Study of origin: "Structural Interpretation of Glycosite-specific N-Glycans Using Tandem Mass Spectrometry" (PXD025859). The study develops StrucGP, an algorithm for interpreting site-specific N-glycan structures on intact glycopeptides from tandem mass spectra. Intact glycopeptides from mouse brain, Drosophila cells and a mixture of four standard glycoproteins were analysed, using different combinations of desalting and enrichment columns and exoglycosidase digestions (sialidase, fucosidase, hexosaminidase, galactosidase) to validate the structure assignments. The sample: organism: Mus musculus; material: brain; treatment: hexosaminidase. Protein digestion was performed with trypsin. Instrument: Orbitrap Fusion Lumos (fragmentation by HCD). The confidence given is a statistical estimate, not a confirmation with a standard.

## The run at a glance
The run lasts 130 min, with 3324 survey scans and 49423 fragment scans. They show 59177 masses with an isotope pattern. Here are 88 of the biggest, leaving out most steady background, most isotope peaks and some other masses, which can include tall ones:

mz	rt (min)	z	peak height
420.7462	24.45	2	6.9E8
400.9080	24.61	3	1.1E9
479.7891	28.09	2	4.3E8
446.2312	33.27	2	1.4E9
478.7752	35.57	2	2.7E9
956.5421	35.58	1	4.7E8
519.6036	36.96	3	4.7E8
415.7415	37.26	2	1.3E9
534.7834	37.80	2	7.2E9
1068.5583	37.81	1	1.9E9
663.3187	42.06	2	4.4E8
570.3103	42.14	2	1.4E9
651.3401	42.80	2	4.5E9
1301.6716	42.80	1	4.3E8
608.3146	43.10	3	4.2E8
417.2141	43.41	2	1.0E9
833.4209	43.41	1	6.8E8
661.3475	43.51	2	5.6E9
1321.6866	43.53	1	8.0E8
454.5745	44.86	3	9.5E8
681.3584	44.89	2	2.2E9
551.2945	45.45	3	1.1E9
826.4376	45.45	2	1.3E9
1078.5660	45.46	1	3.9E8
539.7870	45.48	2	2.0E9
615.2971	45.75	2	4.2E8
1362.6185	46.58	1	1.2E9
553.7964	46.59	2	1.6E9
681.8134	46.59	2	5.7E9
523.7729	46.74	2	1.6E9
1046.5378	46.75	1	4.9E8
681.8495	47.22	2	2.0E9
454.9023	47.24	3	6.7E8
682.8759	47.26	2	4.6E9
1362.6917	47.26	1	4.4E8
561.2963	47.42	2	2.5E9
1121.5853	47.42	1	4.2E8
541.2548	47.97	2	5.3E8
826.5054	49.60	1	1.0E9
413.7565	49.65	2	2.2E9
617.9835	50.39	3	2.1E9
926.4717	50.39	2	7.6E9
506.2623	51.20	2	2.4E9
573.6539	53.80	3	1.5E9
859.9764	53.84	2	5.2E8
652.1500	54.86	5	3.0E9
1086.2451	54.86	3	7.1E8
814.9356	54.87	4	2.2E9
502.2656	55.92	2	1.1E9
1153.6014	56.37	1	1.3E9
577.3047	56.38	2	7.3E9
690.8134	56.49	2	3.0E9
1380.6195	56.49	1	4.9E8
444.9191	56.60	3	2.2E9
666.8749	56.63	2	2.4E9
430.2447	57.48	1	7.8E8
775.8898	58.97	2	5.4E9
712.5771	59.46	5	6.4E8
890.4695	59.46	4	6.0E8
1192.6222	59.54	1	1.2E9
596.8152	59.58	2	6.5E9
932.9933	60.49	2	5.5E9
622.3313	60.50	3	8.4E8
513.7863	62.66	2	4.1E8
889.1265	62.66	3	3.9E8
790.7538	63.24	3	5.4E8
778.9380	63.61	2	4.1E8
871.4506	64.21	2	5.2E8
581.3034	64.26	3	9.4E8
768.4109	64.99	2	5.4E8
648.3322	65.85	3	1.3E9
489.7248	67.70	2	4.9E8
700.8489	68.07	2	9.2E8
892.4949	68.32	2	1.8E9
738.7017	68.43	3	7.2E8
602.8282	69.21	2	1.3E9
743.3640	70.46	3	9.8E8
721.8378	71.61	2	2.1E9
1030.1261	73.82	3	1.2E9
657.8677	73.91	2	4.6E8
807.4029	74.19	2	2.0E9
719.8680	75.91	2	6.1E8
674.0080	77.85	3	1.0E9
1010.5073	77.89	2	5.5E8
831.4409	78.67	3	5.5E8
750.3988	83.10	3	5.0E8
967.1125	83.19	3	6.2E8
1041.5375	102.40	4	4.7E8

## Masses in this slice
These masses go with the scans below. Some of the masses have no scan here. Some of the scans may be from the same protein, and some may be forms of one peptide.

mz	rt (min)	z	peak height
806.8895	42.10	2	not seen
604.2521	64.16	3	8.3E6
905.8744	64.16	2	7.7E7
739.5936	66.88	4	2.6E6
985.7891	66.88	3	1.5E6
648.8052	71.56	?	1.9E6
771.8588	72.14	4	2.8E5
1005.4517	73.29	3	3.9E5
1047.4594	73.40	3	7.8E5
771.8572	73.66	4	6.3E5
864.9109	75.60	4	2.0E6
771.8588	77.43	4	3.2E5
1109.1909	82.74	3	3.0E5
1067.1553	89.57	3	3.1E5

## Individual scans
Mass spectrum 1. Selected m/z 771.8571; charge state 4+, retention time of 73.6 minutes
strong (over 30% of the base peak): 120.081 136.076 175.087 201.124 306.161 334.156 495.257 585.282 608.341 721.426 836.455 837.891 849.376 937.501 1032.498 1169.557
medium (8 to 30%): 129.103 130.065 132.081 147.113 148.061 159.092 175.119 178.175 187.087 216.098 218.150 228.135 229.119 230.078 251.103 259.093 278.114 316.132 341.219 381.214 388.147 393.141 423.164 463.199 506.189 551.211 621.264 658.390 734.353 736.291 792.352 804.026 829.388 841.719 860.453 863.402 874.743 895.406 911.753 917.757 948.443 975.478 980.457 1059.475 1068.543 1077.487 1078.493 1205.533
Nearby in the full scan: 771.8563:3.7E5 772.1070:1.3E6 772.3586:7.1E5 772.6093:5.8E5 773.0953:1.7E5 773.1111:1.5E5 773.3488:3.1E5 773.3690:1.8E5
Labelled peaks: 120.081 = imm(F) | 136.076 = imm(Y) | 159.092 = imm(W) | 175.119 = y(1) | 201.124 = internal IS | 229.119 = internal EV | 251.103 = internal SY | 306.161 = a(2) | 316.132 = internal WE | 334.156 = b(2) | 463.199 = b(3) | 585.282 = y(10)++ | 658.390 = y(5) | 804.026 = y(22)+++ | 837.891 = y(15)++ | 841.719 = y(23)+++ | 860.453 = y(7) | 874.743 = y(24)+++ | 895.406 = y(16)++ | 917.757 = y(25)+++ | 975.478 = y(8) | 980.457 = y(18)++ | 1032.498 = y(9) | 1169.557 = y(10) | 1205.533 = y(22)++
Assignment: FWEVISD(-18.01)EHGIDPTGSYHGDSDLQLER
P(correct): 60%
Other possibilities: FWEVIS(-18.01)DEHGIDPTGSYHGDSDLQLER (15%); FWEVISDE(-18.01)HGIDPTGSYHGDSDLQLER (10%)

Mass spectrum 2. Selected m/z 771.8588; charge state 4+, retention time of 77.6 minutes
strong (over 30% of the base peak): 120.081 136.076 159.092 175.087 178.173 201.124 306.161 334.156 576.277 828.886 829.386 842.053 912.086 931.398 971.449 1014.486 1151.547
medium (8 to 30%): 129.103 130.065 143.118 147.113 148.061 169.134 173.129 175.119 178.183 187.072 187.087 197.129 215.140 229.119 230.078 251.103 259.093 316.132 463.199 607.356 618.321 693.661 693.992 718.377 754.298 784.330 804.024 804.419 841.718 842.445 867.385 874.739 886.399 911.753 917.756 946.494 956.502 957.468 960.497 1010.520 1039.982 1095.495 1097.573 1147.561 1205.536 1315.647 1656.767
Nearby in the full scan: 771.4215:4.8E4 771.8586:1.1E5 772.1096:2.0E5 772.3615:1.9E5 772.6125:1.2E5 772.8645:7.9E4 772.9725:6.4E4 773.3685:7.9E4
Labelled peaks: 120.081 = imm(F) | 136.076 = imm(Y) | 159.092 = imm(W) | 173.129 = internal IS-CO | 175.119 = y(1) | 201.124 = internal IS | 229.119 = internal EV | 251.103 = internal SY | 306.161 = a(2) | 316.132 = internal WE | 334.156 = b(2) | 463.199 = b(3) | 576.277 = y(10)++ | 693.661 = y(19)+++ | 693.992 = y(19)+++ iso1 | 804.024 = y(22)+++ | 828.886 = y(15)++ | 829.386 = y(15)++ iso1 | 841.718 = y(23)+++ | 842.053 = y(23)+++ iso1 | 842.445 = y(7) | 874.739 = y(24)+++ | 886.399 = y(16)++ | 917.756 = y(25)+++ | 957.468 = y(8) | 971.449 = y(18)++ | 1014.486 = y(9) | 1039.982 = y(19)++ | 1095.495 = y(20)-H2O++ | 1151.547 = y(10) | 1205.536 = y(22)++ | 1656.767 = y(15)
Assignment: FWEVISDEHGIDPTGSYHGDSD(-18.01)LQLER
P(correct): 55%
Other possibilities: FWEVISDEHGIDPTGSYHGDS(-18.01)DLQLER (15%); FWEVISDEHGIDPTGSYHGDSDLQLE(-18.01)R (10%); something else (20%)

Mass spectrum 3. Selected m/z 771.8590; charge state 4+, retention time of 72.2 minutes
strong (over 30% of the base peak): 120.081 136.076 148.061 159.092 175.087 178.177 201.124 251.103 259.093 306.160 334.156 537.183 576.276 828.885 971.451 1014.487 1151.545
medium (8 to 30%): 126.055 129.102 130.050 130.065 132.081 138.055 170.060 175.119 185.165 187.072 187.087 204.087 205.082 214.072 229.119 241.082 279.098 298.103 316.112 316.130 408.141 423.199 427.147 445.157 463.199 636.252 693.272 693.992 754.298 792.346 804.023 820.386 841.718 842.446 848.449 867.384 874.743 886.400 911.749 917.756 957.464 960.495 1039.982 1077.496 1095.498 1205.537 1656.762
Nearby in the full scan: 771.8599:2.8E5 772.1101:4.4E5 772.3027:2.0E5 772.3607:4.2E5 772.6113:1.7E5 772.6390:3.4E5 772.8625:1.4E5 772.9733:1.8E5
Labelled peaks: 120.081 = imm(F) | 136.076 = imm(Y) | 159.092 = imm(W) | 175.119 = y(1) | 201.124 = internal IS | 229.119 = internal EV | 251.103 = internal SY | 306.160 = a(2) | 316.130 = internal WE | 334.156 = b(2) | 423.199 = internal HGID | 463.199 = b(3) | 576.276 = y(10)++ | 804.023 = y(22)+++ | 828.885 = y(15)++ | 841.718 = y(23)+++ | 842.446 = y(7) | 874.743 = y(24)+++ | 886.400 = y(16)++ | 917.756 = y(25)+++ | 957.464 = y(8) | 971.451 = y(18)++ | 1014.487 = y(9) | 1039.982 = y(19)++ | 1095.498 = y(20)-H2O++ | 1151.545 = y(10) | 1205.537 = y(22)++ | 1656.762 = y(15)
Assignment: FWEVISDEHGIDPTGSYHGDSD(-18.01)LQLER
P(correct): 55%
Other possibilities: FWEVISDEHGIDPTGSYHGDS(-18.01)DLQLER (15%); FWEVISDEHGIDPTGSYHGDSDLQLE(-18.01)R (10%); something else (20%)

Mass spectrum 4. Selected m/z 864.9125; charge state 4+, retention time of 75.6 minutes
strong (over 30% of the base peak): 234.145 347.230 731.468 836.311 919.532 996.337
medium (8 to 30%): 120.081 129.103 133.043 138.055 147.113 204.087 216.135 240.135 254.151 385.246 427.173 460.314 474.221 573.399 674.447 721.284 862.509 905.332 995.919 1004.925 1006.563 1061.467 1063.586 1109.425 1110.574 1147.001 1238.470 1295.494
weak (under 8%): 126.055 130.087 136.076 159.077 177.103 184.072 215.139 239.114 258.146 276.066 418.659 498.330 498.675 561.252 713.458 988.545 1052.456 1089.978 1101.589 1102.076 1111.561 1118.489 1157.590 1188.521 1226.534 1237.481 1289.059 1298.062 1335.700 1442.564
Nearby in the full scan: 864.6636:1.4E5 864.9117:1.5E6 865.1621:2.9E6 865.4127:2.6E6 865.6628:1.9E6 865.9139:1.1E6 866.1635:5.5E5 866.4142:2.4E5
Labelled peaks: 120.081 = imm(F) | 129.103 = y(1)-H2O | 130.087 = y(1)-NH3 | 133.043 = imm(C(cam)) | 147.113 = y(1) | 159.077 = internal GT | 215.139 = internal LT | 216.135 = y(2)-H2O | 234.145 = y(2) | 239.114 = internal TH | 240.135 = b(2)-H2O | 258.146 = b(2) | 276.066 = internal C(+57.02)D | 347.230 = y(3) | 385.246 = internal GTLL | 418.659 = b(7)++ | 460.314 = y(4) | 474.221 = b(4) | 498.675 = b(8)++ | 561.252 = b(5) | 573.399 = y(5) | 674.447 = y(6) | 713.458 = y(7)-H2O | 721.284 = b(6) | 731.468 = y(7) | 836.311 = b(7) | 862.509 = y(8) | 919.532 = y(9) | 988.545 = y(10)-H2O | 995.919 = b(17)-H2O++ | 996.337 = b(8) | 1004.925 = b(17)++ | 1006.563 = y(10) | 1052.456 = b(18)-H2O++ | 1061.467 = b(18)++ | 1063.586 = y(11) | 1089.978 = b(19)++ | 1109.425 = b(9) | 1118.489 = b(20)++ | 1147.001 = b(21)++ | 1188.521 = b(22)-H2O++ | 1238.470 = b(10) | 1289.059 = b(25)-H2O++ | 1295.494 = b(11) | 1298.062 = b(25)++ | 1335.700 = y(15) | 1442.564 = b(12)
Assignment: KESESC(+57.02)DC(+57.02)LQ(+0.98)GFQLTHSLGGGTGSGMGTLLISK
P(correct): 80%
Other possibilities: KESESC(+57.02)DC(+57.02)LQGFQ(+0.98)LTHSLGGGTGSGMGTLLISK (10%)

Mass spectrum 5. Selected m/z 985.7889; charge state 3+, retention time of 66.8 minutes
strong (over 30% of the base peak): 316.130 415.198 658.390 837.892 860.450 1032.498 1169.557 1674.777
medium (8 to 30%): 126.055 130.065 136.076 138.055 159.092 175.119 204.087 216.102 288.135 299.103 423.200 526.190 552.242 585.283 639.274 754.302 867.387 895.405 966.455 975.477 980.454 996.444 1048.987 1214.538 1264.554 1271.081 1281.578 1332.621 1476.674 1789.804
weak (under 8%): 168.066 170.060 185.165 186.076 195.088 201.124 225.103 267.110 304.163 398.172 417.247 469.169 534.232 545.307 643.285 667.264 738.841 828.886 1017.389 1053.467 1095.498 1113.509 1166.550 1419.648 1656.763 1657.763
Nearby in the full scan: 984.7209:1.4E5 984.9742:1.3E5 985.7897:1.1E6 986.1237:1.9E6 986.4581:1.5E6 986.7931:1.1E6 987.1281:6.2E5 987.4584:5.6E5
Labelled peaks: 136.076 = imm(Y) | 159.092 = imm(W) | 175.119 = y(1) | 195.088 = internal HG | 201.124 = internal IS | 267.110 = internal EH | 288.135 = a(2) | 304.163 = y(2) | 316.130 = b(2) | 415.198 = b(3) | 417.247 = y(3) | 423.200 = internal HGID | 469.169 = internal SDEH | 545.307 = y(4) | 585.283 = y(10)++ | 643.285 = internal PTGSYH | 658.390 = y(5) | 738.841 = y(13)++ | 828.886 = y(15)-H2O++ | 837.892 = y(15)++ | 860.450 = y(7) | 895.405 = y(16)++ | 975.477 = y(8) | 980.454 = y(18)++ | 996.444 = b(8) | 1032.498 = y(9) | 1048.987 = y(19)++ | 1053.467 = b(9) | 1113.509 = y(20)++ | 1166.550 = b(10) | 1169.557 = y(10) | 1214.538 = y(22)++ | 1271.081 = y(23)++ | 1281.578 = b(11) | 1332.621 = y(11) | 1419.648 = y(12) | 1476.674 = y(13) | 1656.763 = y(15)-H2O | 1657.763 = y(15)-NH3 | 1674.777 = y(15) | 1789.804 = y(16)
Assignment: WEVISDEHGIDPTGSYHGDSDLQLER
P(correct): 99%

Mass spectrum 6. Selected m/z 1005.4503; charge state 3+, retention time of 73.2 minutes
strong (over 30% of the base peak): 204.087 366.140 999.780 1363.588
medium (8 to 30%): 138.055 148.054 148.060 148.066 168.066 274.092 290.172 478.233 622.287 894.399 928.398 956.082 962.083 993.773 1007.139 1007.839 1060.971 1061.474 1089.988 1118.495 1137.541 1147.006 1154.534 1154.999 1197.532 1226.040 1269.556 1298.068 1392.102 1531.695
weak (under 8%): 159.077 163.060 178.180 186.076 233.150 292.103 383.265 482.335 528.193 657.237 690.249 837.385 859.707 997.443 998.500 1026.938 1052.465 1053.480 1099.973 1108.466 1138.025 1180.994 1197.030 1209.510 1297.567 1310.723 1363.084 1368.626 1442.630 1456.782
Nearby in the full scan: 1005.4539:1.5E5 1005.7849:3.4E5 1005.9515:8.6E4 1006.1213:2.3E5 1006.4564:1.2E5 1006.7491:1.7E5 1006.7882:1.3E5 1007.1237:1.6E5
Labelled peaks: 233.150 = y(2) | 290.172 = y(3) | 478.233 = y(5) | 622.287 = y(7) | 837.385 = y(10) | 894.399 = y(11) | 999.780 = parent-NH3+++ | 1052.465 = b(18)-NH3++ | 1060.971 = b(18)++ | 1197.030 = b(22)++ | 1197.532 = b(22)++ iso1 | 1297.567 = b(25)++ | 1363.084 = b(26)++
Assignment: KESESC(+57.02)DC(+57.02)LQGFQLTHSLGGGTGSGMGTL
P(correct): 90%

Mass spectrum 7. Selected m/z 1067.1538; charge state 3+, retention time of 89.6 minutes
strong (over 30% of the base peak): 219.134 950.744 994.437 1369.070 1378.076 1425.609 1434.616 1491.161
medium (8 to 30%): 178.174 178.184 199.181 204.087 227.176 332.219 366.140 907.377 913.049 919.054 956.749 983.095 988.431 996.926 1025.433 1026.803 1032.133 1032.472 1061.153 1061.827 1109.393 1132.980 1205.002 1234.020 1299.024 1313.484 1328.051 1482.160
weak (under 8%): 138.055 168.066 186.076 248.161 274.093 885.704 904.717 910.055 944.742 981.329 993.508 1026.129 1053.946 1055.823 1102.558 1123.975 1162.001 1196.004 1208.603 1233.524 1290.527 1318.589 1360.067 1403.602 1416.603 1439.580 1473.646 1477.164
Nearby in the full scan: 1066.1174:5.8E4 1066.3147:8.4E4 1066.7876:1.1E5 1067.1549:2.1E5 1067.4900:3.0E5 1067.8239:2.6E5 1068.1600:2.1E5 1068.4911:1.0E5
Labelled peaks: 199.181 = internal LL-CO | 219.134 = y(2) | 227.176 = internal LL | 332.219 = y(3) | 981.329 = b(8) | 996.926 = b(17)++ | 1025.433 = b(18)++ | 1053.946 = b(19)++ | 1061.153 = parent-H2O+++ | 1109.393 = b(9) | 1123.975 = b(21)-H2O++ | 1132.980 = b(21)++ | 1196.004 = b(23)-H2O++ | 1205.002 = b(23)++ | 1233.524 = b(24)++ | 1234.020 = b(24)++ iso1 | 1290.527 = b(25)-NH3++ | 1313.484 = b(11) | 1369.070 = b(27)-H2O++ | 1378.076 = b(27)++ | 1425.609 = b(28)-H2O++ | 1434.616 = b(28)++ | 1482.160 = b(29)-H2O++ | 1491.161 = b(29)++
Assignment: ESESC(+57.02)DC(+57.02)LQGFQLTHSLGGGTGSGMGTLLIS
P(correct): 90%

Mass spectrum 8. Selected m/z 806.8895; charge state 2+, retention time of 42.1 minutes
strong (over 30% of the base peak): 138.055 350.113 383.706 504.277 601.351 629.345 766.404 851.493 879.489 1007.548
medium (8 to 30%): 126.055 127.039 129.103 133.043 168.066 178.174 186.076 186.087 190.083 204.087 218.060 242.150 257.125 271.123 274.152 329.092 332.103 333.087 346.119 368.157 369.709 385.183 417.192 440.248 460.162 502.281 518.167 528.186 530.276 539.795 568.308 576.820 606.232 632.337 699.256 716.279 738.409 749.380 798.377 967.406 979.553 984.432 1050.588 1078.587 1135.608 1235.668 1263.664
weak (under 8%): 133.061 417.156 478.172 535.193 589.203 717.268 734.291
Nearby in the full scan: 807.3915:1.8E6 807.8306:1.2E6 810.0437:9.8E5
Labelled peaks: 133.043 = imm(C(cam)) | 133.061 = y(1) | 186.087 = internal GQ | 190.083 = y(2) | 218.060 = internal C(+57.02)G | 242.150 = internal IQ | 257.125 = internal QAG | 271.123 = b(2)-NH3 | 332.103 = y(3)-H2O | 333.087 = y(3)-NH3 | 346.119 = internal GQC(+57.02) | 350.113 = y(3) | 385.183 = internal QAGQ | 417.156 = internal AGQC(+57.02) | 417.192 = b(3) | 440.248 = b(7)++ | 460.162 = y(4)-H2O | 478.172 = y(4) | 502.281 = a(4) | 504.277 = b(8)++ | 518.167 = y(5)-NH3 | 530.276 = b(4) | 535.193 = y(5) | 539.795 = b(9)++ | 568.308 = b(10)++ | 589.203 = y(6)-NH3 | 601.351 = a(5) | 606.232 = y(6) | 629.345 = b(5) | 632.337 = b(11)++ | 717.268 = y(7)-NH3 | 734.291 = y(7) | 738.409 = a(6) | 749.380 = b(6)-NH3 | 766.404 = b(6) | 798.377 = parent-NH3++ | 851.493 = a(7) | 879.489 = b(7) | 967.406 = y(9)-NH3 | 979.553 = a(8) | 984.432 = y(9) | 1007.548 = b(8) | 1050.588 = a(9) | 1078.587 = b(9) | 1135.608 = b(10) | 1235.668 = a(11) | 1263.664 = b(11)
Assignment: MREIVHIQAGQC(+57.02)GN
P(correct): 50%
Other possibilities: MREIVHLQAGQC(+57.02)GN (50%)

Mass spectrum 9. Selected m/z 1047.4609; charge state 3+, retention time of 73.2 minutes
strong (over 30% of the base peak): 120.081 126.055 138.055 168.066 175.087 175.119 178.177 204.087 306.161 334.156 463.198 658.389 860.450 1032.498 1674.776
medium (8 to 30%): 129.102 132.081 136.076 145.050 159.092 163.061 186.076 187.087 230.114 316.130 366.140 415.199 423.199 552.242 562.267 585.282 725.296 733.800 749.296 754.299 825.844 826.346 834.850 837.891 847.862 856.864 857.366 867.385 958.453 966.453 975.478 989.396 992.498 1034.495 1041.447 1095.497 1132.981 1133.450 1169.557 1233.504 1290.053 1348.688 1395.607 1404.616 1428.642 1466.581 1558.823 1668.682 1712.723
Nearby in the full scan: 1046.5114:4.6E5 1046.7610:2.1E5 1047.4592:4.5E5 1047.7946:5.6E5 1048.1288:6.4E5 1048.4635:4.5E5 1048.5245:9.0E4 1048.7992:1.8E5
Labelled peaks: 120.081 = imm(F) | 136.076 = imm(Y) | 159.092 = imm(W) | 175.119 = y(1) | 306.161 = a(2) | 316.130 = internal WE | 334.156 = b(2) | 415.199 = internal WEV | 423.199 = internal HGID | 463.198 = b(3) | 562.267 = b(4) | 585.282 = y(10)++ | 658.389 = y(5) | 733.800 = b(12)++ | 837.891 = y(15)++ | 860.450 = y(7) | 958.453 = y(8)-NH3 | 975.478 = y(8) | 1032.498 = y(9) | 1041.447 = parent-H2O+++ | 1169.557 = y(10) | 1233.504 = y(22)++ | 1290.053 = y(23)++ | 1395.607 = y(25)-NH3++ | 1466.581 = b(12) | 1674.776 = y(15)
Assignment: FWEVISDEHGIDPTGSYHGDSDLQLER with a calcium ion in place of two protons (+37.947 Da) (unlocalised)
P(correct): 40%
Other possibilities: something else (60%)

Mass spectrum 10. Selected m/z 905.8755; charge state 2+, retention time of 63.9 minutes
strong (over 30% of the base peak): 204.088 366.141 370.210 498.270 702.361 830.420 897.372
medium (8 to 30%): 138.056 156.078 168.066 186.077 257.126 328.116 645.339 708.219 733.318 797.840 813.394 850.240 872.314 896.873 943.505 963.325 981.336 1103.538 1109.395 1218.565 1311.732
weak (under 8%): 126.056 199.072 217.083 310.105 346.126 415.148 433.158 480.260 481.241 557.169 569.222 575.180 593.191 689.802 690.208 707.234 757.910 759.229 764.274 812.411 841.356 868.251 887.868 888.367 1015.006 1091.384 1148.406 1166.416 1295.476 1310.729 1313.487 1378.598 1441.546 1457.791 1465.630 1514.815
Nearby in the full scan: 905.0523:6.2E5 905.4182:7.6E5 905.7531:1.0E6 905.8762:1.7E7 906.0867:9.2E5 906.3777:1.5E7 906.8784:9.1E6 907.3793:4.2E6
Compared with scan 7, this peptide measures about 1388.70 Da lighter. The peaks in common include scan 7's b(8), b(9) and b(11).
Labelled peaks: 156.078 = y(1) | 199.072 = b(2)-H2O | 217.083 = b(2) | 257.126 = y(2) | 328.116 = b(3)-H2O | 346.126 = b(3) | 370.210 = y(3) | 415.148 = b(4)-H2O | 433.158 = b(4) | 480.260 = y(4)-H2O | 481.241 = y(4)-NH3 | 498.270 = y(4) | 575.180 = b(5)-H2O | 593.191 = b(5) | 645.339 = y(5) | 689.802 = y(11)++ | 690.208 = b(6)-H2O | 702.361 = y(6) | 708.219 = b(6) | 733.318 = y(12)++ | 797.840 = y(13)++ | 812.411 = y(7)-H2O | 813.394 = y(7)-NH3 | 830.420 = y(7) | 841.356 = y(14)++ | 850.240 = b(7)-H2O | 868.251 = b(7) | 896.873 = parent-H2O++ | 897.372 = parent-NH3++ | 943.505 = y(8) | 963.325 = b(8)-H2O | 981.336 = b(8) | 1091.384 = b(9)-H2O | 1103.538 = y(9) | 1109.395 = b(9) | 1148.406 = b(10)-H2O | 1166.416 = b(10) | 1218.565 = y(10) | 1295.476 = b(11)-H2O | 1313.487 = b(11) | 1378.598 = y(11) | 1441.546 = b(12) | 1465.630 = y(12)
Assignment: ESESC(+57.02)DC(+57.02)LQGFQLTH
P(correct): 99%

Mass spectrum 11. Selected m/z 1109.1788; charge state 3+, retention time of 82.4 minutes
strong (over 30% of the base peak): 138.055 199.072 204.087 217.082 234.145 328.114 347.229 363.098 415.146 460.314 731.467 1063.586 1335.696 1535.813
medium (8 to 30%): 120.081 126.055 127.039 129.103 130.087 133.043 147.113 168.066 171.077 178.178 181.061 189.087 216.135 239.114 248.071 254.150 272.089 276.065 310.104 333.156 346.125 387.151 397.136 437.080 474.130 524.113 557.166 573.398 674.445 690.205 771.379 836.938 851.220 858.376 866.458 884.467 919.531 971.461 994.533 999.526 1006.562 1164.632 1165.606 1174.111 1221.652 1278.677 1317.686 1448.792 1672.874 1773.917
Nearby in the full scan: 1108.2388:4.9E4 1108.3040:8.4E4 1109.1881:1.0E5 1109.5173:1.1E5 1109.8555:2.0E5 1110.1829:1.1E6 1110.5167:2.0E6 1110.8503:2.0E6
Labelled peaks: none
Assignment: none found

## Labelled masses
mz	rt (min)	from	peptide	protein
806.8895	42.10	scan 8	MREIVHIQAGQC(+57.02)GN (I or L uncertain)	Tubb2a (or a close relative)
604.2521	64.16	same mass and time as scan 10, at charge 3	ESESC(+57.02)DC(+57.02)LQGFQLTH	Tubb2a (or a close relative)
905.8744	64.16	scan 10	ESESC(+57.02)DC(+57.02)LQGFQLTH	Tubb2a (or a close relative)
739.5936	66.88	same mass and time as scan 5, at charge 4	WEVISDEHGIDPTGSYHGDSDLQLER	Tubb2a (or a close relative)
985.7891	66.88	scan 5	WEVISDEHGIDPTGSYHGDSDLQLER	Tubb2a (or a close relative)
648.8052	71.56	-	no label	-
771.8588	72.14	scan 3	FWEVISDEHGIDPTGSYHGDSD(-18.01)LQLER (site uncertain)	Tubb2a (or a close relative)
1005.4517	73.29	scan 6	KESESC(+57.02)DC(+57.02)LQGFQLTHSLGGGTGSGMGTL	Tubb2a (or a close relative)
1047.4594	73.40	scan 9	FWEVISDEHGIDPTGSYHGDSDLQLER plus a calcium ion in place of two protons (+37.947 Da), site not determined (only a guess)	Tubb2a (or a close relative), if the peptide is right
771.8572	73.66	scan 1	FWEVISD(-18.01)EHGIDPTGSYHGDSDLQLER (site uncertain)	Tubb2a (or a close relative)
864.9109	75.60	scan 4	KESESC(+57.02)DC(+57.02)LQ(+0.98)GFQLTHSLGGGTGSGMGTLLISK (site uncertain)	Tubb2a (or a close relative)
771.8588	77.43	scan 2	FWEVISDEHGIDPTGSYHGDSD(-18.01)LQLER (uncertain)	Tubb2a (or a close relative), if the peptide is right
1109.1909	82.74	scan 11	no label	-
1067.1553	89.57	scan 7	ESESC(+57.02)DC(+57.02)LQGFQLTHSLGGGTGSGMGTLLIS	Tubb2a (or a close relative)

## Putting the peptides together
- Scans 1, 3, 4, 5, 6, 7, 8 and 10: 7 peptides of Tubulin beta-2A chain (Tubb2a, Q7TMM9). These scans cover residues 1-14, 20-46 and 122-154 of its 445 residues. Each could also come from a close relative. Scans 2 and 9 may belong here too.